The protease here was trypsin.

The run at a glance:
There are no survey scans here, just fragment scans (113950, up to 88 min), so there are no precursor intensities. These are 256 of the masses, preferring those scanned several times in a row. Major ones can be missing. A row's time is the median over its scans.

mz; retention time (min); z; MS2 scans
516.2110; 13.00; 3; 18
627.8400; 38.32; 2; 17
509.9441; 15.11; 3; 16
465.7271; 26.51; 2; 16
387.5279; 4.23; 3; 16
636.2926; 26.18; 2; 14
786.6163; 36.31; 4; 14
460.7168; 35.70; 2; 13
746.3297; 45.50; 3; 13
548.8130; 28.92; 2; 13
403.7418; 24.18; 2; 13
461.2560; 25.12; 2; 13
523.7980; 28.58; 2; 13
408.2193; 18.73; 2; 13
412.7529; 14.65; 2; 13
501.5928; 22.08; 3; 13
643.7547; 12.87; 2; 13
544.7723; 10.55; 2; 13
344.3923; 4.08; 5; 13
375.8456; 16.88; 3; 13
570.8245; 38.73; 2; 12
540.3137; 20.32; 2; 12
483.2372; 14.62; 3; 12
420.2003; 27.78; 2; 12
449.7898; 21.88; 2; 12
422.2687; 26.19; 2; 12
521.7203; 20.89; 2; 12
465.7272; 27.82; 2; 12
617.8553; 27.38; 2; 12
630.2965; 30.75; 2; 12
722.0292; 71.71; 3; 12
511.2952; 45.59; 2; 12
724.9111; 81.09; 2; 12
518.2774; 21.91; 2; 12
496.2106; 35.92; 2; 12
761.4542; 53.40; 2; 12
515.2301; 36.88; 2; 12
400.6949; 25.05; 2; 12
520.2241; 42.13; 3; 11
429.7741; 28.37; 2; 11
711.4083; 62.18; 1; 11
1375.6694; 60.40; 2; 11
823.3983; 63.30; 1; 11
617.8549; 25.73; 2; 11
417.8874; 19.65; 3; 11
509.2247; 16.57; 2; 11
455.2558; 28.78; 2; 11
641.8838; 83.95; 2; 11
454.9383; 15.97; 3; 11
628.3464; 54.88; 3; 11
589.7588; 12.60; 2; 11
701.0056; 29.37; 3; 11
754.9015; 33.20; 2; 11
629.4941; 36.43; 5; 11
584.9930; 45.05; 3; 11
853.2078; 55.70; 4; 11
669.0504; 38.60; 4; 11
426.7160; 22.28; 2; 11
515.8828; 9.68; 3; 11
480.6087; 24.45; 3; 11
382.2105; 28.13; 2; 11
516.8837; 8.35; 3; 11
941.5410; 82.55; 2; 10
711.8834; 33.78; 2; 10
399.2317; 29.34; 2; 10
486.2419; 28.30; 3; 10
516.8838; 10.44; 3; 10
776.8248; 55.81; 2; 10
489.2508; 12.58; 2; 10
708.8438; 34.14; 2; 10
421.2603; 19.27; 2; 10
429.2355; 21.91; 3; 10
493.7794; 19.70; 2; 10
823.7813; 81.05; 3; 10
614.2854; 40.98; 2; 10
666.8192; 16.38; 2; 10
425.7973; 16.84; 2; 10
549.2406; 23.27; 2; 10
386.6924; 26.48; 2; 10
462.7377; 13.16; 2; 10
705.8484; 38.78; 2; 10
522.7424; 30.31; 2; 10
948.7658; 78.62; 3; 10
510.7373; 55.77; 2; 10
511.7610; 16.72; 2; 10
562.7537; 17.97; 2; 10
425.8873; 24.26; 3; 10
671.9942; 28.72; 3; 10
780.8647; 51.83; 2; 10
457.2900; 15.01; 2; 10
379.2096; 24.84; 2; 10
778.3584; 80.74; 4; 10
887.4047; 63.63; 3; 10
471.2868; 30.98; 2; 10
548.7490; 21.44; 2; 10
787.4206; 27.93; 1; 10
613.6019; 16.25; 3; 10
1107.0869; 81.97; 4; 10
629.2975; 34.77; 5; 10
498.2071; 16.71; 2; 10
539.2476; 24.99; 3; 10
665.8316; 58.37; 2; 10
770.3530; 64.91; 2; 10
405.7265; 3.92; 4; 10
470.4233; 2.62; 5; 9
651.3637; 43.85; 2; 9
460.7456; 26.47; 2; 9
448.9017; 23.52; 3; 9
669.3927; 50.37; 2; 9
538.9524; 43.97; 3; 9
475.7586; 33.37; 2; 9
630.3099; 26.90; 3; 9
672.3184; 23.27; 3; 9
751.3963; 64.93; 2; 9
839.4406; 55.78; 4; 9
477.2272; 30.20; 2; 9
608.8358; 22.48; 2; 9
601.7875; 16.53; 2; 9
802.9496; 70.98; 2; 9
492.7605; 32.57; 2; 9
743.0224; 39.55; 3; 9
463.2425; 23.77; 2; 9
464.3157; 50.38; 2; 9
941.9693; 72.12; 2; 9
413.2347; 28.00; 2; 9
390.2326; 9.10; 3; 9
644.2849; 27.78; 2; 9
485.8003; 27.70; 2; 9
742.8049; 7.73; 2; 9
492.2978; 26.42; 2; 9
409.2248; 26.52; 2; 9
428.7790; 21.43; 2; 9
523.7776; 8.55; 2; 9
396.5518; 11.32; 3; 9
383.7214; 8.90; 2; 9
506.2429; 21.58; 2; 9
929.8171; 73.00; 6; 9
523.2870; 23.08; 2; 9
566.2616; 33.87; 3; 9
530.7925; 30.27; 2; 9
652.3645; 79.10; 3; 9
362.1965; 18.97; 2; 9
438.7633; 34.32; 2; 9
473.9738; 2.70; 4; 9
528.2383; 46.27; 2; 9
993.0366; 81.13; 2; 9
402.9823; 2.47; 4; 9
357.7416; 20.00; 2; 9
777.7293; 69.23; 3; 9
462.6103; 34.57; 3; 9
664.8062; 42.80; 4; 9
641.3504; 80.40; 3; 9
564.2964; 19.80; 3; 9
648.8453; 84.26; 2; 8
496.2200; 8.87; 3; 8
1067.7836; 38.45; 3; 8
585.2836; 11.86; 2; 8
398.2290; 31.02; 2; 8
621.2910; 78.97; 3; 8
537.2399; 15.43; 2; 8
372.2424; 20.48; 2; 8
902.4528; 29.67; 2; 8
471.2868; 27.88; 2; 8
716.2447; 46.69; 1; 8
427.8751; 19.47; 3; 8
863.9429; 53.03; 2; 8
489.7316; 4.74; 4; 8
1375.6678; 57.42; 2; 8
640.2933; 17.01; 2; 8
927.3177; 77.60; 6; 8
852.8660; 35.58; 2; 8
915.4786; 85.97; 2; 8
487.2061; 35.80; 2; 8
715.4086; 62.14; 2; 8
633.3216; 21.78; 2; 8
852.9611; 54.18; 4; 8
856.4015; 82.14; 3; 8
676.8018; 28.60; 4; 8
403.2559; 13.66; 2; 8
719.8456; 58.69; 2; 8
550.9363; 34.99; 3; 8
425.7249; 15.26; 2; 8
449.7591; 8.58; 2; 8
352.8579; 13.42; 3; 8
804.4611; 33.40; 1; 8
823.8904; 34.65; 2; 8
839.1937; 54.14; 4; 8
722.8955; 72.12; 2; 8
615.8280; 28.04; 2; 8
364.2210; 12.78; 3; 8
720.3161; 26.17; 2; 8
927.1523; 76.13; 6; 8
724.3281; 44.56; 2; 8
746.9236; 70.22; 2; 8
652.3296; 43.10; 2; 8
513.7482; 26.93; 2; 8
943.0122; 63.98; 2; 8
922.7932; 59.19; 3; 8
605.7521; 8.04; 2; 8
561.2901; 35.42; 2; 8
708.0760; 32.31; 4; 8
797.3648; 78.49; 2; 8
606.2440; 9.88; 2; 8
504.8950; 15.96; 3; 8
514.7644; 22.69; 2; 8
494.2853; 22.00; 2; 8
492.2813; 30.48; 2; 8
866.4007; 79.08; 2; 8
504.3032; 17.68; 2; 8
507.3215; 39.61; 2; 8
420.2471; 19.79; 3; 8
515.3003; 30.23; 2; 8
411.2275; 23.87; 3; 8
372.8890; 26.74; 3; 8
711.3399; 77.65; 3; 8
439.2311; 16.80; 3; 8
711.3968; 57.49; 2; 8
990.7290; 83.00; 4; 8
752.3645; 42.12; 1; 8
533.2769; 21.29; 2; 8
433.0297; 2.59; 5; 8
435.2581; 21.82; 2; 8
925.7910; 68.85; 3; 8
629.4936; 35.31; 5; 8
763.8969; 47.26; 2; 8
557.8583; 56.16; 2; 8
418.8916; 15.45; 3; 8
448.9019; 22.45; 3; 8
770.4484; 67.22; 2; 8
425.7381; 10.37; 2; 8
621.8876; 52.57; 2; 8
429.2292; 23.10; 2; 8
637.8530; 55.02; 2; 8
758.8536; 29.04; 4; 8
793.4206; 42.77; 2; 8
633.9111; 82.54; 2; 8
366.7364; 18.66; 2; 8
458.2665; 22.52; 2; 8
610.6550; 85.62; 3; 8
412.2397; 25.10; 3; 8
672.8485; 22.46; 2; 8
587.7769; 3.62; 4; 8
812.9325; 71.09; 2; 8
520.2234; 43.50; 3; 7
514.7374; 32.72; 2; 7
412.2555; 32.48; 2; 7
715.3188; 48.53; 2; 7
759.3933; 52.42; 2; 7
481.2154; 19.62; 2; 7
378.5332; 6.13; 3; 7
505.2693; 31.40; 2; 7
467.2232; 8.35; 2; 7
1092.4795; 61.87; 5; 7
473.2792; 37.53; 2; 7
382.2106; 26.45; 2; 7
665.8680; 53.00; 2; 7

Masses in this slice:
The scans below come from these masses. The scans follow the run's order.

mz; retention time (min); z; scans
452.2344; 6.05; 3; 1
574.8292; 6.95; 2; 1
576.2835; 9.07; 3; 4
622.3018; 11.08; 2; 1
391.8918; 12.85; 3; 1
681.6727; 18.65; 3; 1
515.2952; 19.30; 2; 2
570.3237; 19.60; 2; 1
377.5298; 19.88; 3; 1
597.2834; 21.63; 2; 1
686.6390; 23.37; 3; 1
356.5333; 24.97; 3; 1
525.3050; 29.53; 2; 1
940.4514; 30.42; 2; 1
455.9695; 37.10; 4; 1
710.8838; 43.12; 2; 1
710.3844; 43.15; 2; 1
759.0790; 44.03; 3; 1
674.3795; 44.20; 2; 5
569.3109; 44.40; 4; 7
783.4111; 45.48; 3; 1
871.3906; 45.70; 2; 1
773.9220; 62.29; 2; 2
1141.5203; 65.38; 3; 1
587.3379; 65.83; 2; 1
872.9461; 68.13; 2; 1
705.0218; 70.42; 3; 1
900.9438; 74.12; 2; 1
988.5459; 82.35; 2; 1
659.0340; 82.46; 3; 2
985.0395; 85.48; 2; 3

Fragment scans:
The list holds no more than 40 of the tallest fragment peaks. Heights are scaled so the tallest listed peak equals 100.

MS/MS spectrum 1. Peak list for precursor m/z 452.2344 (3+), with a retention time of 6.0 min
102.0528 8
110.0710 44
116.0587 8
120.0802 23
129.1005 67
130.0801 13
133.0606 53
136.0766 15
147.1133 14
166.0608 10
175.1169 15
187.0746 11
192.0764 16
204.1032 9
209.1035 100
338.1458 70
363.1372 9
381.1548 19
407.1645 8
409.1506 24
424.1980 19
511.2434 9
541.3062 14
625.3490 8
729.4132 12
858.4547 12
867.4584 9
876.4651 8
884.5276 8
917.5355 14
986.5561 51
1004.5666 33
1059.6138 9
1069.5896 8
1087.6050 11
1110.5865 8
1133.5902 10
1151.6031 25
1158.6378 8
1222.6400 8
Peaks accounted for:
* 110.0710 = immonium H
* 133.0606 = y1
* 187.0746 = y2-NH3
* 917.5355 = b8
* 986.5561 = b9-H2O
* 1004.5666 = b9
* 1087.6050 = b10-CH4SO
* 1133.5902 = b10-H2O
* 1151.6031 = b10
* 1158.6378 = b11-CH4SO
* 1222.6400 = b11
Possible identities:
1) KHDRPGLLSM[Oxidation]AN (prob. 70%)
2) anything else (prob. 30%)

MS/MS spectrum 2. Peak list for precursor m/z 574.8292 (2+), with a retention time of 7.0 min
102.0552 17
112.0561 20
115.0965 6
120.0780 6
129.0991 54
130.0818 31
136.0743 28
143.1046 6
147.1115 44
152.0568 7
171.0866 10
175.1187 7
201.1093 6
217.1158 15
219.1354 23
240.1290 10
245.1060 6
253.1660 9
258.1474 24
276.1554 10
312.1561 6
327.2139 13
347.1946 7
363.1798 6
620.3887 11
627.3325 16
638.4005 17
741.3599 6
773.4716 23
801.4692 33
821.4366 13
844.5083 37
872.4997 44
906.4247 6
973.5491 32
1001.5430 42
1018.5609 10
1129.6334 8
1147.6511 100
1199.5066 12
Peaks accounted for:
* 102.0552 = immonium E
* 136.0743 = immonium Y
* 147.1115 = y1
* 258.1474 = y2-H2O
* 276.1554 = y2
* 327.2139 = b3
* 347.1946 = y3
* 620.3887 = b6-H2O
* 638.4005 = b6
* 773.4716 = a7
* 801.4692 = b7
* 821.4366 = y7
* 844.5083 = a8
* 872.4997 = b8
* 973.5491 = a9
* 1001.5430 = b9
* 1147.6511 = precursor
Possible identities:
1) LGRPLTYAEK picked at isotope +1 (prob. 99%)

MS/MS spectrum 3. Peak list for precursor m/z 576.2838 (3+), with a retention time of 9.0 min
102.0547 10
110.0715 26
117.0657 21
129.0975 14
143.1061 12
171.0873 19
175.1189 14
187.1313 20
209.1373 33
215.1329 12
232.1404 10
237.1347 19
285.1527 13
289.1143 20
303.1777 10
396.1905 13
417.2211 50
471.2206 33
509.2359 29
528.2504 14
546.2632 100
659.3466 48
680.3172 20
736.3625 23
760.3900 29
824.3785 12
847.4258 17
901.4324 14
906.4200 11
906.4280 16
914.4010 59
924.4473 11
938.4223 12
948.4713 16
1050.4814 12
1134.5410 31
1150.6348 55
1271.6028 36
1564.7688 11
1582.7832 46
Peaks accounted for:
* 102.0547 = immonium E
* 110.0715 = immonium H
* 117.0657 = a2
* 175.1189 = y1
* 232.1404 = y2
* 303.1777 = y3
* 417.2211 = y4
* 528.2504 = y5-H2O
* 546.2632 = y5
* 659.3466 = y6
* 760.3900 = y7
* 847.4258 = y8
* 948.4713 = y9
* 1050.4814 = b11-H2O
* 1134.5410 = y11
* 1271.6028 = y12
* 1564.7688 = y15-H2O
* 1582.7832 = y15
Possible identities:
1) GSPTLHGETSTLENAGR (prob. 99%)

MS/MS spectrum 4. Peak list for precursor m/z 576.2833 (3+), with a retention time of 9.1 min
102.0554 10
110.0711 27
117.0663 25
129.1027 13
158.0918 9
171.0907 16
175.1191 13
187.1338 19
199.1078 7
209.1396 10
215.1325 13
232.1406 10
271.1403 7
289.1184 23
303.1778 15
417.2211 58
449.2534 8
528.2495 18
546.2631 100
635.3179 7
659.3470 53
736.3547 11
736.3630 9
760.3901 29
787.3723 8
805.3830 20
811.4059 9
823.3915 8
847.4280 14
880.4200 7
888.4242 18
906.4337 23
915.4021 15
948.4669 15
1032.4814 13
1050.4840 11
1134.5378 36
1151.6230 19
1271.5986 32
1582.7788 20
Same precursor as scan 3 and at about the same time. Recurring here: that scan's y5, y6, y7, y8, y9, y11, y12 and y15.
Peaks accounted for:
* 102.0554 = immonium E
* 110.0711 = immonium H
* 117.0663 = a2
* 158.0918 = y1-NH3
* 175.1191 = y1
* 199.1078 = int(PT)
* 232.1406 = y2
* 303.1778 = y3
* 417.2211 = y4
* 449.2534 = int(PTLH)
* 528.2495 = y5-H2O
* 546.2631 = y5
* 635.3179 = int(PTLHGE)
* 659.3470 = y6
* 760.3901 = y7
* 847.4280 = y8
* 880.4200 = b9
* 948.4669 = y9
* 1050.4840 = b11-H2O
* 1134.5378 = y11
* 1271.5986 = y12
* 1582.7788 = y15
Possible identities:
1) GSPTLHGETSTLENAGR (prob. 99%)

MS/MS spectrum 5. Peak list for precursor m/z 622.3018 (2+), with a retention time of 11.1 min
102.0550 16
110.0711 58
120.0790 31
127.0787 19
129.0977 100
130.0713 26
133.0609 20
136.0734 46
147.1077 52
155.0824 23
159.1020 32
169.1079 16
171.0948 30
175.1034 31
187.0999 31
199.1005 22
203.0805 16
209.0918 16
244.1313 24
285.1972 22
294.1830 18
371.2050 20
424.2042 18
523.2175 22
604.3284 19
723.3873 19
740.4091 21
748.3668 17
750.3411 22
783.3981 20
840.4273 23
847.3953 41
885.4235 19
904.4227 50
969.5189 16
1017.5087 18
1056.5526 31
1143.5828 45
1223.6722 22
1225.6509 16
Peaks accounted for:
* 102.0550 = a1
* 209.0918 = b2-H2O
* 244.1313 = y2-NH3
* 424.2042 = y7^2
* 523.2175 = y4
* 750.3411 = y6
* 783.3981 = y7-CH4SO
* 840.4273 = y8-CH4SO
* 847.3953 = y7
* 904.4227 = y8
* 1017.5087 = y9
Possible identities:
1) EPLGPNIDM[Oxidation]NK (prob. 99%)

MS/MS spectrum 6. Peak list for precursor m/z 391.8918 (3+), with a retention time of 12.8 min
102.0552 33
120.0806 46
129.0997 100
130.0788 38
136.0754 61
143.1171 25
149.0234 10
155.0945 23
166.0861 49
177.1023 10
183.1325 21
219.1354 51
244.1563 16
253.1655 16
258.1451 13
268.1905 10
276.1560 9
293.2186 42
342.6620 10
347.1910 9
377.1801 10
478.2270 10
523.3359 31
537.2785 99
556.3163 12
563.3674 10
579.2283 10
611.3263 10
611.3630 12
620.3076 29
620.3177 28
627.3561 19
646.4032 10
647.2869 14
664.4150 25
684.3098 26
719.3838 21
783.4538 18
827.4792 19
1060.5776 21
Peaks accounted for:
* 102.0552 = immonium E
* 136.0754 = immonium Y
* 258.1451 = y2-H2O
* 276.1560 = y2
* 347.1910 = y3
* 563.3674 = b5
* 646.4032 = b6-H2O
* 664.4150 = b6
* 827.4792 = b7
Possible identities:
1) [Delta:H(2)C(2)]-LGRPLTYAEK (prob. 25%)
2) anything else (prob. 75%)

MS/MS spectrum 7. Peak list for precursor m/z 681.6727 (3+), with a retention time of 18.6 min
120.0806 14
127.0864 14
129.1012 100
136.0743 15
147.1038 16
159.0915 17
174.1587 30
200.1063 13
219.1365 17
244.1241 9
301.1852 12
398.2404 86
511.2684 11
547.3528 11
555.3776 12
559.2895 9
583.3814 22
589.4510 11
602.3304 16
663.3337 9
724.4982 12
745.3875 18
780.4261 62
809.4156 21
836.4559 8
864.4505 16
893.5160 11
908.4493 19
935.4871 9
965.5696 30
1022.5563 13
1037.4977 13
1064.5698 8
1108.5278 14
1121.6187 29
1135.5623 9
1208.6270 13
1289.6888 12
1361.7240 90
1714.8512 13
Peaks accounted for:
* 136.0743 = immonium Y
* 159.0915 = immonium W
* 559.2895 = b12-H2O^2
* 745.3875 = y7
* 836.4559 = a9
* 864.4505 = b9
* 908.4493 = y8
* 935.4871 = b10
* 1037.4977 = y9
* 1108.5278 = y10
* 1135.5623 = b12
* 1714.8512 = y17
Possible identities:
1) AAWGKVGGHAAEYGAEALER (prob. 90%)

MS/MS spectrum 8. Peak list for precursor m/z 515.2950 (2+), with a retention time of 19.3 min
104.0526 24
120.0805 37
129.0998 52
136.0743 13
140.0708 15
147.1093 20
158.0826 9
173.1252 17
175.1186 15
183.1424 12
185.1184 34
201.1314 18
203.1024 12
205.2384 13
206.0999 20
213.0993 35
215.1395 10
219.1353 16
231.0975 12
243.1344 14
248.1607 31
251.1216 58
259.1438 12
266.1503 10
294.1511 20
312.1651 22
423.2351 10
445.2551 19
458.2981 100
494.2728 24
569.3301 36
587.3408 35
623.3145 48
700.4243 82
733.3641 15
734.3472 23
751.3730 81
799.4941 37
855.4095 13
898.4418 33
Peaks accounted for:
* 203.1024 = a2
* 231.0975 = b2
* 248.1607 = y2
* 458.2981 = y4
* 569.3301 = y5-H2O
* 587.3408 = y5
* 700.4243 = y6
* 799.4941 = y7
Possible identities:
1) ETVLEPITK (prob. 99%)

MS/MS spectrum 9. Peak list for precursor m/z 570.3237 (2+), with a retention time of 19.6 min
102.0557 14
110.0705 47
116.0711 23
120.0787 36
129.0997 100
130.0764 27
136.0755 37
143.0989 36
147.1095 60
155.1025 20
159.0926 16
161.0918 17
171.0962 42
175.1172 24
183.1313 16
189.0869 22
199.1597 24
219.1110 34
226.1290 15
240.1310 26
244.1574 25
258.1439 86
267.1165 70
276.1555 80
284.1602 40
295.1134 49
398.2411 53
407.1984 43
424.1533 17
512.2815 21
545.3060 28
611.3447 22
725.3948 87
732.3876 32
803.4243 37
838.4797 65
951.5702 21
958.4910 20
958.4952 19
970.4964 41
Peaks accounted for:
* 161.0918 = a2
* 189.0869 = b2
* 284.1602 = b3-H2O
* 398.2411 = y4
* 512.2815 = y5
* 611.3447 = y6
* 725.3948 = y7
* 838.4797 = y8
* 951.5702 = y9
Possible identities:
1) STLLNVNPGPK (prob. 98%)

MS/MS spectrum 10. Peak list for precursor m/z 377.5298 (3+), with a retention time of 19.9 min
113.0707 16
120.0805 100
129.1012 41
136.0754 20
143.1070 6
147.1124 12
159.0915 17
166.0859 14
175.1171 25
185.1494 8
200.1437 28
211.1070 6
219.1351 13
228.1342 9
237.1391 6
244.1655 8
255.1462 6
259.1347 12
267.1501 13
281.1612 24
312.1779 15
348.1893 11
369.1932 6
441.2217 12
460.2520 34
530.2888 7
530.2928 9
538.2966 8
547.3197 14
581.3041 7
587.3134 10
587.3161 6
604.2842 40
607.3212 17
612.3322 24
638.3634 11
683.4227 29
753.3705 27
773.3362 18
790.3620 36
Peaks accounted for:
* 136.0754 = immonium Y
* 159.0915 = immonium W
* 175.1171 = y1
* 211.1070 = b2-NH3
* 228.1342 = b2
* 312.1779 = y2
* 441.2217 = y3
* 604.2842 = y4
* 773.3362 = y5-NH3
* 790.3620 = y5
Possible identities:
1) LNIWYEHR (prob. 99%)

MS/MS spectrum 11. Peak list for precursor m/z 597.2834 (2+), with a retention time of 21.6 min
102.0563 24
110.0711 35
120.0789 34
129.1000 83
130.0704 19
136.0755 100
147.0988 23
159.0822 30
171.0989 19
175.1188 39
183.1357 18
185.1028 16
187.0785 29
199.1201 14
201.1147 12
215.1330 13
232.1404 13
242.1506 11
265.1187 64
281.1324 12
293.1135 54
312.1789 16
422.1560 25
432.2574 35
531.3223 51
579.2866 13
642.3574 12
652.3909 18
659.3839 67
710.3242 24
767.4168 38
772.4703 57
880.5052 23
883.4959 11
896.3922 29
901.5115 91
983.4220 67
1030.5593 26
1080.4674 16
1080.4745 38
Peaks accounted for:
* 102.0563 = immonium E
* 136.0755 = immonium Y
* 175.1188 = y1
* 710.3242 = y5
* 896.3922 = y7
* 983.4220 = y8
* 1080.4745 = y9
Possible identities:
1) LPSGEWAYDR (prob. 99%)
Further peaks fit a co-eluting peptide: YEELQVTVGR (2+), giving y2 232.1404, b2 293.1135, b3 422.1560, y4 432.2574, y5 531.3223, y6 659.3839, y7 772.4703, y8 901.5115, y9 1030.5593

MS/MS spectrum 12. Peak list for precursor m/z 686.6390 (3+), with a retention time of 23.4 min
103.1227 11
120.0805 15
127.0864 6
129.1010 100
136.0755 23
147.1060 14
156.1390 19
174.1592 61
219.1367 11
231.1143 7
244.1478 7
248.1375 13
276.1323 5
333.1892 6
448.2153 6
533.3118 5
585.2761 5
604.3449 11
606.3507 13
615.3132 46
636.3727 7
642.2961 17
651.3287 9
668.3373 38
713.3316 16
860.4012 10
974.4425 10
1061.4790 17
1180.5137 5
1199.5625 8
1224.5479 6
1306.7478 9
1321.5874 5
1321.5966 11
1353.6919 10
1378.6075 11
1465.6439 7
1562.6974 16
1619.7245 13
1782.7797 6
Peaks accounted for:
* 120.0805 = immonium F
* 136.0755 = immonium Y
* 248.1375 = a2
* 276.1323 = b2
* 333.1892 = y3
* 448.2153 = y4
* 585.2761 = y5
* 642.2961 = y6
* 713.3316 = y7
* 860.4012 = y8
* 974.4425 = y9
* 1061.4790 = y10
* 1180.5137 = b11-H2O
* 1224.5479 = y11
* 1321.5966 = y12
* 1378.6075 = y13
* 1465.6439 = y14
* 1562.6974 = y15
* 1619.7245 = y16
* 1782.7797 = y17
Possible identities:
1) QFYGPSGPYSNFAGHDASR (prob. 99%)

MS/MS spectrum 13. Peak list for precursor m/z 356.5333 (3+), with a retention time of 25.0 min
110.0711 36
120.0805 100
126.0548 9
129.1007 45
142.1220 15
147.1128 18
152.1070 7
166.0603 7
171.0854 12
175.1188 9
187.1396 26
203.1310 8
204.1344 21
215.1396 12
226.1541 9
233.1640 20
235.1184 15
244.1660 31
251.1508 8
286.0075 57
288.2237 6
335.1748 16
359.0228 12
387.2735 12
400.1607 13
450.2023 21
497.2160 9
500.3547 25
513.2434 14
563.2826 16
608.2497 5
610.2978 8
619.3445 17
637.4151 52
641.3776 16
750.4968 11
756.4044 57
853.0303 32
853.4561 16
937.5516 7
Peaks accounted for:
* 110.0711 = immonium H
* 120.0805 = immonium F
* 129.1007 = y1-H2O
* 147.1128 = y1
* 215.1396 = b2
* 226.1541 = y2-H2O
* 244.1660 = y2
* 400.1607 = int(HFD)
* 497.2160 = int(PHFD)
* 513.2434 = int(HFDL)
* 610.2978 = int(PHFDL)
* 619.3445 = y5
* 756.4044 = y6
* 853.4561 = y7
Possible identities:
1) LTPHFDLPK (prob. 98%)

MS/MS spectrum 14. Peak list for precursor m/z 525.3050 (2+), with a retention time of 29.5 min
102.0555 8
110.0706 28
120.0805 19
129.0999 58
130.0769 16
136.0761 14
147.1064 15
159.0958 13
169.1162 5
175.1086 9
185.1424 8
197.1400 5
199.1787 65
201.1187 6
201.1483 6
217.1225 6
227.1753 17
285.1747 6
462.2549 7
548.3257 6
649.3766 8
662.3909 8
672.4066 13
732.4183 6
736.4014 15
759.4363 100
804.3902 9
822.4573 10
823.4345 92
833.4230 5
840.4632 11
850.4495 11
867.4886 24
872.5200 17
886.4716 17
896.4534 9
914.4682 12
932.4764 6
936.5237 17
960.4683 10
Peaks accounted for:
* 199.1787 = a2
* 227.1753 = b2
* 548.3257 = y4
* 649.3766 = y5
* 672.4066 = y6-CH4SO
* 736.4014 = y6
* 759.4363 = y7-CH4SO
* 823.4345 = y7
* 872.5200 = y8-CH4SO
* 936.5237 = y8
Possible identities:
1) ILSSTLM[Oxidation]LR (prob. 99%)

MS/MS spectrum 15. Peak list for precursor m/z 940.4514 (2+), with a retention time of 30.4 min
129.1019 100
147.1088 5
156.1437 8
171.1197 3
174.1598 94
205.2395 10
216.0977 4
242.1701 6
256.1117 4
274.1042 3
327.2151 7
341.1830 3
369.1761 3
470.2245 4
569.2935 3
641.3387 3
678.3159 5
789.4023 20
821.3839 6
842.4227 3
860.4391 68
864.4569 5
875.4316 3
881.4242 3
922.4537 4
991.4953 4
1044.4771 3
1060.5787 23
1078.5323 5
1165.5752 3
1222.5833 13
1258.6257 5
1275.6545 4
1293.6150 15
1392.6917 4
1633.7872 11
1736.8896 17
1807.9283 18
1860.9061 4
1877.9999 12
Peaks accounted for:
* 129.1019 = y1-H2O
* 274.1042 = b3
* 369.1761 = b4-H2O
* 470.2245 = b5-H2O
* 569.2935 = b6-H2O
* 821.3839 = y7
* 991.4953 = y9
* 1078.5323 = y10
* 1165.5752 = y11
* 1222.5833 = y12
* 1293.6150 = y13
* 1392.6917 = y14
Possible identities:
1) DASITVAGSSGLSESEIEK (prob. 90%)

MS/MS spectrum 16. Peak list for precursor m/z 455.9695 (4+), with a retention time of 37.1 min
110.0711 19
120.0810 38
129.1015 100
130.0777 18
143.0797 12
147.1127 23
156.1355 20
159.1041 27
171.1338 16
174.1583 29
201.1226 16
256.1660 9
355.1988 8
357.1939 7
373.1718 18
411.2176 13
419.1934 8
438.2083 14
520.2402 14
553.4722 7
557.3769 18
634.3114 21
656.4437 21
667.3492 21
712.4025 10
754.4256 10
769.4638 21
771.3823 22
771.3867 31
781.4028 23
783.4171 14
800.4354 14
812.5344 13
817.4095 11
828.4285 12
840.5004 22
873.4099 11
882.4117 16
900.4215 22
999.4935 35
Peaks accounted for:
* 110.0711 = immonium H
* 120.0810 = immonium F
* 129.1015 = y1-H2O
* 147.1127 = y1
* 373.1718 = b3
* 520.2402 = b4
* 771.3823 = y6
* 882.4117 = y7-H2O
* 900.4215 = y7
* 999.4935 = y8
Possible identities:
1) KEDFDSVVEHWDSVK picked at isotope +1 (prob. 99%)

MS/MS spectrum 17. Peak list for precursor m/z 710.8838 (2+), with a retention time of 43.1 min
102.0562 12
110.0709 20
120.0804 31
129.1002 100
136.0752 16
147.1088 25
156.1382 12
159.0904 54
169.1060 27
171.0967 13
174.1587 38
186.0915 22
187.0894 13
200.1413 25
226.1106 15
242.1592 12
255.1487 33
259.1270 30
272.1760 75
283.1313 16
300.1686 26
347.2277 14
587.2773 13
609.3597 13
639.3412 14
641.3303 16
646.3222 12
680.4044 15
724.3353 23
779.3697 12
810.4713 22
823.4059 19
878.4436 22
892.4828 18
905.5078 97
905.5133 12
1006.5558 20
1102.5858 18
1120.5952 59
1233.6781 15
Peaks accounted for:
* 129.1002 = y1-H2O
* 136.0752 = immonium Y
* 159.0904 = immonium W
* 272.1760 = a2
* 300.1686 = b2
* 347.2277 = y3
* 609.3597 = y5
* 646.3222 = int(PQAYVS)
* 905.5078 = y8
* 1006.5558 = y9
* 1102.5858 = y10-H2O
* 1120.5952 = y10
* 1233.6781 = y11
Possible identities:
1) WLNTPQAYVSLK picked at isotope +1 (prob. 99%)

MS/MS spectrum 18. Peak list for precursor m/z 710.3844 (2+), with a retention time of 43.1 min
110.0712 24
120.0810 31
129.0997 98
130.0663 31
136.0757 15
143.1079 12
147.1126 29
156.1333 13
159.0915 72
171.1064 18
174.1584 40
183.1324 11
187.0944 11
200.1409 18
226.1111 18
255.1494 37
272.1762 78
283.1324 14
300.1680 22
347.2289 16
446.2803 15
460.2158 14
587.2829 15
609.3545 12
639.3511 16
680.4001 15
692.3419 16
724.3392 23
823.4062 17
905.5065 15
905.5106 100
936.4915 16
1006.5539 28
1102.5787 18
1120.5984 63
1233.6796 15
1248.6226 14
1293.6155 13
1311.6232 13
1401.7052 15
Peaks accounted for:
* 136.0757 = immonium Y
* 147.1126 = y1
* 159.0915 = immonium W
* 272.1762 = a2
* 300.1680 = b2
* 347.2289 = y3
* 460.2158 = int(PQAY)
* 609.3545 = y5
* 680.4001 = y6
* 905.5106 = y8
* 1006.5539 = y9
* 1102.5787 = y10-H2O
* 1120.5984 = y10
* 1233.6796 = y11
Possible identities:
1) WLNTPQAYVSLK (prob. 99%)

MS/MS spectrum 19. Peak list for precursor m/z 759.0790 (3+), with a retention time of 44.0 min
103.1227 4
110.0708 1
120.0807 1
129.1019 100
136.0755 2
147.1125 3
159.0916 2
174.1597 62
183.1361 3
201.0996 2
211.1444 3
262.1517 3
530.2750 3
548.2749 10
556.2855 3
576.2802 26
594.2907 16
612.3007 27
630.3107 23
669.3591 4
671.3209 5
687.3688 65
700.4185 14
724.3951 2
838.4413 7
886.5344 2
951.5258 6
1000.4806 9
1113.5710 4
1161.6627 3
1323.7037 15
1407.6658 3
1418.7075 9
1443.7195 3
Peaks accounted for:
* 110.0708 = immonium H
* 262.1517 = y2
* 548.2749 = y10-H2O^2
* 724.3951 = b8
* 838.4413 = b9
* 951.5258 = b10
* 1000.4806 = y9
* 1113.5710 = y10
* 1161.6627 = b12
* 1323.7037 = y12
Possible identities:
1) KDGGLGPVNIPLIADTNHSLSR picked at isotope +1 (prob. 90%)

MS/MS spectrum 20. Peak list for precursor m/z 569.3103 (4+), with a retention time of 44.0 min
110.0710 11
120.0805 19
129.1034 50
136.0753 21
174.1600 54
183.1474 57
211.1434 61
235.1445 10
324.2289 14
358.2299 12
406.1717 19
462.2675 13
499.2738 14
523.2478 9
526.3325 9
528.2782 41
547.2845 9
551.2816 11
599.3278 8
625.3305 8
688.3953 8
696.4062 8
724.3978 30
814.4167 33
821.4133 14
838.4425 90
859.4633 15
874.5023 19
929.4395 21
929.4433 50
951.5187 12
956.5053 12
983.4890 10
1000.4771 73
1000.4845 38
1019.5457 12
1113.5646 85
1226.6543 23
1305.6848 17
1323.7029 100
Peaks accounted for:
* 110.0710 = immonium H
* 183.1474 = int(IP-CO)
* 211.1434 = int(IP)
* 324.2289 = int(IPL)
* 462.2675 = y4
* 528.2782 = b6
* 599.3278 = y5
* 625.3305 = b7
* 696.4062 = a8
* 724.3978 = b8
* 814.4167 = y7
* 821.4133 = b9-NH3
* 838.4425 = b9
* 929.4433 = y8
* 951.5187 = b10
* 1000.4771 = y9
* 1113.5646 = y10
* 1226.6543 = y11
* 1305.6848 = y12-H2O
* 1323.7029 = y12
Possible identities:
1) KDGGLGPVNIPLIADTNHSLSR (prob. 99%)

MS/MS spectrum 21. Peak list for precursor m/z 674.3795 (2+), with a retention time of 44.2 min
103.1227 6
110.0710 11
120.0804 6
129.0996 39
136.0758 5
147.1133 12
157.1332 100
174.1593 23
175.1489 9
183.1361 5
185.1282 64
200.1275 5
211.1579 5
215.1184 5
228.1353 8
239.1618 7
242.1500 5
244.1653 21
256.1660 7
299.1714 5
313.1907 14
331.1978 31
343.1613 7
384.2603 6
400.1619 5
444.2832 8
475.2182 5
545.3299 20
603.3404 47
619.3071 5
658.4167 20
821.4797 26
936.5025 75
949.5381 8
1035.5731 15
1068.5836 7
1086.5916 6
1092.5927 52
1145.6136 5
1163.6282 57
Peaks accounted for:
* 136.0758 = immonium Y
* 147.1133 = y1
* 157.1332 = a2
* 185.1282 = b2
* 228.1353 = int(AGV)
* 242.1500 = int(LAG)
* 244.1653 = y2
* 256.1660 = b3
* 313.1907 = b4
* 331.1978 = y3
* 343.1613 = int(AGVD)
* 444.2832 = y4
* 545.3299 = y5
* 658.4167 = y6
* 821.4797 = y7
* 936.5025 = y8
* 1035.5731 = y9
* 1086.5916 = b11-H2O
* 1092.5927 = y10
* 1145.6136 = y11-H2O
* 1163.6282 = y11
Possible identities:
1) ALAGVDYLTISPK (prob. 99%)

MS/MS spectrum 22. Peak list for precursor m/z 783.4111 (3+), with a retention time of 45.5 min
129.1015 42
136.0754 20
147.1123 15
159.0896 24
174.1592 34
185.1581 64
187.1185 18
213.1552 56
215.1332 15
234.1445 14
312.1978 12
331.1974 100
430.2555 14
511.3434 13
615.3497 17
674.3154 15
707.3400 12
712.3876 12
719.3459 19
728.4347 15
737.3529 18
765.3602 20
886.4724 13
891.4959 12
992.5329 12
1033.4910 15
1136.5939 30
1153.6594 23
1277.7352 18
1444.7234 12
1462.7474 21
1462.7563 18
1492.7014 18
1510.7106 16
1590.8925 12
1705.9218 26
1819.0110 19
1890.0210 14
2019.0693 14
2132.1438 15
Peaks accounted for:
* 129.1015 = y1-H2O
* 136.0754 = immonium Y
* 147.1123 = y1
* 159.0896 = immonium W
* 234.1445 = y2
* 331.1974 = y3
* 615.3497 = y6
* 728.4347 = y7
* 886.4724 = b8
* 891.4959 = y8
* 992.5329 = y9
* 1136.5939 = y11
* 1444.7234 = y14-H2O
* 1462.7563 = y14
Possible identities:
1) IVVTETGWPTQGSTYINAVPSK (prob. 90%)

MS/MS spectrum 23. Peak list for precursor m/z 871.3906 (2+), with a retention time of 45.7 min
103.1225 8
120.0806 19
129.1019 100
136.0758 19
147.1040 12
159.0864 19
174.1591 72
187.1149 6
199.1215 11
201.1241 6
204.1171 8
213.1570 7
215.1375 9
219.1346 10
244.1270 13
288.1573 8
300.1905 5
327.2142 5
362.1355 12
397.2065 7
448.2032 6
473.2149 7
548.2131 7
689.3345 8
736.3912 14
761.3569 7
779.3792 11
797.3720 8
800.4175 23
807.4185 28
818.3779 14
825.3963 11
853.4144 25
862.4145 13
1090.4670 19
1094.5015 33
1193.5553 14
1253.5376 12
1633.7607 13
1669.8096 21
Peaks accounted for:
* 120.0806 = immonium F
* 129.1019 = y1-H2O
* 362.1355 = b3
* 448.2032 = y4
* 548.2131 = b4
* 689.3345 = y6
* 818.3779 = y7
* 1094.5015 = y9
* 1193.5553 = y10
Possible identities:
1) VDM[Oxidation]WVFEEQIDGEK picked at isotope +1 (prob. 90%)

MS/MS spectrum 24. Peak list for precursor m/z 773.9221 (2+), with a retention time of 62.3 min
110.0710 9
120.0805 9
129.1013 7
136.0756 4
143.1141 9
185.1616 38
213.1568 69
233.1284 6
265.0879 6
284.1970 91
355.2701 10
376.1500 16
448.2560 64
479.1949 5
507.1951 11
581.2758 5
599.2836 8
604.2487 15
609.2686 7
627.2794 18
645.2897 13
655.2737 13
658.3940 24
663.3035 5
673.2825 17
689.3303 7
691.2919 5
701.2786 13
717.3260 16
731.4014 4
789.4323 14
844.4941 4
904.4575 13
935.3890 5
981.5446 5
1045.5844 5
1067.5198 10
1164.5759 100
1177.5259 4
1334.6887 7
Peaks accounted for:
* 120.0805 = immonium F
* 129.1013 = y1-H2O
* 136.0756 = immonium Y
* 185.1616 = a2
* 213.1568 = b2
* 284.1970 = b3
* 376.1500 = int(PYD)
* 448.2560 = y4
* 658.3940 = y6
* 717.3260 = int(PYDMPI)
* 789.4323 = y7
* 904.4575 = y8
* 1067.5198 = y9
* 1164.5759 = y10
* 1334.6887 = y12
Possible identities:
1) VIAVPYDMPIPGFK (prob. 99%)

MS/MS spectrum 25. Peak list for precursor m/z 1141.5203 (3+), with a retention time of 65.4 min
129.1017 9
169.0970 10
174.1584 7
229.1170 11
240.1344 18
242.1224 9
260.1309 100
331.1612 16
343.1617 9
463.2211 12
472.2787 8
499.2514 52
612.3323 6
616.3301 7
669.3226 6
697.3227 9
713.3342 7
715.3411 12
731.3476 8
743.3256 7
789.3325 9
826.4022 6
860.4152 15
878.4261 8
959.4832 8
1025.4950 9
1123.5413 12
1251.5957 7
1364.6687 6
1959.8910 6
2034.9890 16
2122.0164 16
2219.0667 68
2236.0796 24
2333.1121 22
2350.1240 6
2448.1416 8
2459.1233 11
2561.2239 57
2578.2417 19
Peaks accounted for: no ion series assigned
Possible identities: unknown

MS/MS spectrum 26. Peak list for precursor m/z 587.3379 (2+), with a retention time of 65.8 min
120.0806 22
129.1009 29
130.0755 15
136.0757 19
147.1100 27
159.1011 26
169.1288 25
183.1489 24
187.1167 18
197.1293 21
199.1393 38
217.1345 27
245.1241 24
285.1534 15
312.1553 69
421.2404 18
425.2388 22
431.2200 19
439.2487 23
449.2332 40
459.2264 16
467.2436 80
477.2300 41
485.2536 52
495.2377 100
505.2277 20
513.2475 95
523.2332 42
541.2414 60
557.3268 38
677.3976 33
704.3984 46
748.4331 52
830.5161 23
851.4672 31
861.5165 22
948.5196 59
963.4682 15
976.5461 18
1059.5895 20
Peaks accounted for: no ion series assigned
Possible identities: no reliable match

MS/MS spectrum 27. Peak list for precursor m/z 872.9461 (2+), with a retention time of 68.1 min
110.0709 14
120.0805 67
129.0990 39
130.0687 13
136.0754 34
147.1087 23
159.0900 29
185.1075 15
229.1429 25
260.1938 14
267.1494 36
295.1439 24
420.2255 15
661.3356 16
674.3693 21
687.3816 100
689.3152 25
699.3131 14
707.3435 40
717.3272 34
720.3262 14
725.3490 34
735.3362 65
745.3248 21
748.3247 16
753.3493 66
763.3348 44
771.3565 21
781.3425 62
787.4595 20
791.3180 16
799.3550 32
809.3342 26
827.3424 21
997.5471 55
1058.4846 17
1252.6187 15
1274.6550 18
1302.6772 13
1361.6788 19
Peaks accounted for:
* 136.0754 = immonium Y
* 159.0900 = immonium W
* 420.2255 = y3
* 687.3816 = y6
* 720.3262 = a8
* 748.3247 = b8
* 997.5471 = y9
* 1058.4846 = b11
* 1274.6550 = y12
* 1361.6788 = y13
Possible identities:
1) PSAQSGGYPNVPGIWSK (prob. 70%)
2) anything else (prob. 30%)

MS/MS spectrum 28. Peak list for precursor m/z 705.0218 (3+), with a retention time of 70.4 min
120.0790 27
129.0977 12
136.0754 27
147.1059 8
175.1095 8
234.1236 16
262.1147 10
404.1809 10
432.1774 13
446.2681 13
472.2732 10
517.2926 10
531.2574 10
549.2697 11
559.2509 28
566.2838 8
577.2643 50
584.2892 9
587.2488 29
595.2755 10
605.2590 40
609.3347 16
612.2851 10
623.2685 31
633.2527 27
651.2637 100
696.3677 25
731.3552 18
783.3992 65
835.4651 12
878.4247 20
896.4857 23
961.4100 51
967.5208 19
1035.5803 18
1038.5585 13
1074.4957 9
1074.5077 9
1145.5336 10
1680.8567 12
Peaks accounted for:
* 605.2590 = a5
* 633.2527 = b5
* 696.3677 = y11-NH3^2
* 783.3992 = y5
* 896.4857 = y6
* 967.5208 = y7
* 1038.5585 = y8
Possible identities:
1) LEM[Oxidation]ENAQLEAALEWRHR picked at isotope +1 (prob. 55%)
2) ARFPGGPAAAAWAGDEAWRR (prob. 10%)
3) anything else (prob. 35%)

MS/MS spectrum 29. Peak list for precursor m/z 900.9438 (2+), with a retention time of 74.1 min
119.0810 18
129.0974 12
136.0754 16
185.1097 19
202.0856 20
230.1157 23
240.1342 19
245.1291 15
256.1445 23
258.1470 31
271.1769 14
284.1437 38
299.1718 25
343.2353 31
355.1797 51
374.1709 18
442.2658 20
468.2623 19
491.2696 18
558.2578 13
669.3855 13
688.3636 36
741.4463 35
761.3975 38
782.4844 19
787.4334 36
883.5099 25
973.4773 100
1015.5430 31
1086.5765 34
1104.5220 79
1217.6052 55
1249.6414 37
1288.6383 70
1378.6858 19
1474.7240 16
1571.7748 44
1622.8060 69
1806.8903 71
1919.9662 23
Peaks accounted for:
* 136.0754 = immonium Y
* 230.1157 = b2
* 299.1718 = a3
* 355.1797 = int(PWA)
* 468.2623 = int(PWAI)
* 761.3975 = y5
* 973.4773 = y7
* 1104.5220 = y8
* 1217.6052 = y9
* 1288.6383 = y10
* 1474.7240 = y11
* 1571.7748 = y12
Possible identities:
1) TQPWAIMPDLYFYR (prob. 99%)

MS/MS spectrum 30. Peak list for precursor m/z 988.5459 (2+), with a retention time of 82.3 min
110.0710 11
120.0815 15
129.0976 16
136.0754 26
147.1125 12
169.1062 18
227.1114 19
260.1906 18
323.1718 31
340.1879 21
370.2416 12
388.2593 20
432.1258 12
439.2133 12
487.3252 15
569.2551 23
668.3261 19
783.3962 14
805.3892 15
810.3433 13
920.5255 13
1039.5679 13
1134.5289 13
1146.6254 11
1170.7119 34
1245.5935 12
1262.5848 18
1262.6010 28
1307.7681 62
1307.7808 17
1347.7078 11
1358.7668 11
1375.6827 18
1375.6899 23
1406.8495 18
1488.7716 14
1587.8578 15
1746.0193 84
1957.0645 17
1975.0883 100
Peaks accounted for:
* 110.0710 = immonium H
* 147.1125 = y1
* 340.1879 = int(PEL)
* 388.2593 = y3
* 487.3252 = y4
* 569.2551 = b5
* 668.3261 = b6
* 805.3892 = b7
* 1134.5289 = b10
* 1170.7119 = y10
* 1245.5935 = b11-NH3
* 1262.6010 = b11
* 1307.7681 = y11
* 1375.6827 = b12
* 1406.8495 = y12
* 1488.7716 = b13
* 1587.8578 = b14
* 1746.0193 = y15
* 1975.0883 = precursor
Possible identities:
1) NDPELVHSIEQLLVQIK picked at isotope +1 (prob. 99%)

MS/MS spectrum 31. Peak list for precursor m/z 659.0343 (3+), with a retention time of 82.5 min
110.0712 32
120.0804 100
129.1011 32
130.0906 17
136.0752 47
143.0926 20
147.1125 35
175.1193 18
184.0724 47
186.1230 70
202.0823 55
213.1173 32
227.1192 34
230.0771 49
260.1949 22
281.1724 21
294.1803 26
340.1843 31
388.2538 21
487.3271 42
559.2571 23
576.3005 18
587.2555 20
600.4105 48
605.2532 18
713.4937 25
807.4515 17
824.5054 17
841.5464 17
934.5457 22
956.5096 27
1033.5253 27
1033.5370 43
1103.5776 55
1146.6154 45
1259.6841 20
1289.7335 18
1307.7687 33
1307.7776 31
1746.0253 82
Peaks accounted for:
* 110.0712 = immonium H
* 129.1011 = y1-H2O
* 147.1125 = y1
* 202.0823 = a2
* 230.0771 = b2
* 260.1949 = y2
* 340.1843 = int(PEL)
* 388.2538 = y3
* 487.3271 = y4
* 559.2571 = b10-NH3^2
* 600.4105 = y5
* 713.4937 = y6
* 841.5464 = y7
* 1289.7335 = y11-H2O
* 1307.7687 = y11
* 1746.0253 = y15
Possible identities:
1) NDPELVHSIEQLLVQIK (prob. 99%)

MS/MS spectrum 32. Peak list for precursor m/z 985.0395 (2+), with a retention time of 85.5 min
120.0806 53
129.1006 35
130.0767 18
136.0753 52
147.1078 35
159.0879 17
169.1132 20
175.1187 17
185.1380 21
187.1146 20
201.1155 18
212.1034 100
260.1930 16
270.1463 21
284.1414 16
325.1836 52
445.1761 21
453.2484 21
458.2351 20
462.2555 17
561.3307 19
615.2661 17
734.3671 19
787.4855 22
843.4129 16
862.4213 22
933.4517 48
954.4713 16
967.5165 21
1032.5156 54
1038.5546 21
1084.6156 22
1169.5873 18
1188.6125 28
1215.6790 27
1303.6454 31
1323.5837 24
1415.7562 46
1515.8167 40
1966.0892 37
Peaks accounted for:
* 129.1006 = y1-H2O
* 212.1034 = b2
* 260.1930 = y2
* 325.1836 = b3
* 453.2484 = b4
* 462.2555 = y4
* 561.3307 = y5
* 787.4855 = y7
* 954.4713 = b9
* 1215.6790 = y11
* 1415.7562 = y13
Possible identities:
1) PNIQTAEEALDLIVDSIK (prob. 90%)

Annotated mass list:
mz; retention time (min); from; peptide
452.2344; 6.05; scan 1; KHDRPGLLSM[Oxidation]AN (uncertain)
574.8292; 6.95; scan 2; LGRPLTYAEK picked at isotope +1
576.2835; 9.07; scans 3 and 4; GSPTLHGETSTLENAGR
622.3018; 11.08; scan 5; EPLGPNIDM[Oxidation]NK
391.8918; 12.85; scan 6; [Delta:H(2)C(2)]-LGRPLTYAEK (only a guess)
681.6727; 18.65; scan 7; AAWGKVGGHAAEYGAEALER
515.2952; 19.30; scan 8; ETVLEPITK
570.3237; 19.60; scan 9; STLLNVNPGPK
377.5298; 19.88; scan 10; LNIWYEHR
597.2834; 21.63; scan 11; LPSGEWAYDR
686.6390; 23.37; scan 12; QFYGPSGPYSNFAGHDASR
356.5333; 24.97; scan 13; LTPHFDLPK
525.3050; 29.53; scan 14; ILSSTLM[Oxidation]LR
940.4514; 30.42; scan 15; DASITVAGSSGLSESEIEK
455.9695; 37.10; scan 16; KEDFDSVVEHWDSVK picked at isotope +1
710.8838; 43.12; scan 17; WLNTPQAYVSLK picked at isotope +1
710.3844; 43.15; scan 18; WLNTPQAYVSLK
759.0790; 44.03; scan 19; KDGGLGPVNIPLIADTNHSLSR picked at isotope +1
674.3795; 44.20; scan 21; ALAGVDYLTISPK
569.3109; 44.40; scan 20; KDGGLGPVNIPLIADTNHSLSR
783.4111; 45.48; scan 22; IVVTETGWPTQGSTYINAVPSK
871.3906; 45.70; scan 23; VDM[Oxidation]WVFEEQIDGEK picked at isotope +1
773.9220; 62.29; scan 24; VIAVPYDMPIPGFK
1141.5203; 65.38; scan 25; not assigned
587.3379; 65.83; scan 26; not assigned
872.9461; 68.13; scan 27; PSAQSGGYPNVPGIWSK (uncertain)
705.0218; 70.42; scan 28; LEM[Oxidation]ENAQLEAALEWRHR picked at isotope +1 (uncertain)
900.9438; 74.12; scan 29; TQPWAIMPDLYFYR
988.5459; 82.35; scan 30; NDPELVHSIEQLLVQIK picked at isotope +1
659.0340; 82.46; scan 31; NDPELVHSIEQLLVQIK
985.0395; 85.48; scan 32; PNIQTAEEALDLIVDSIK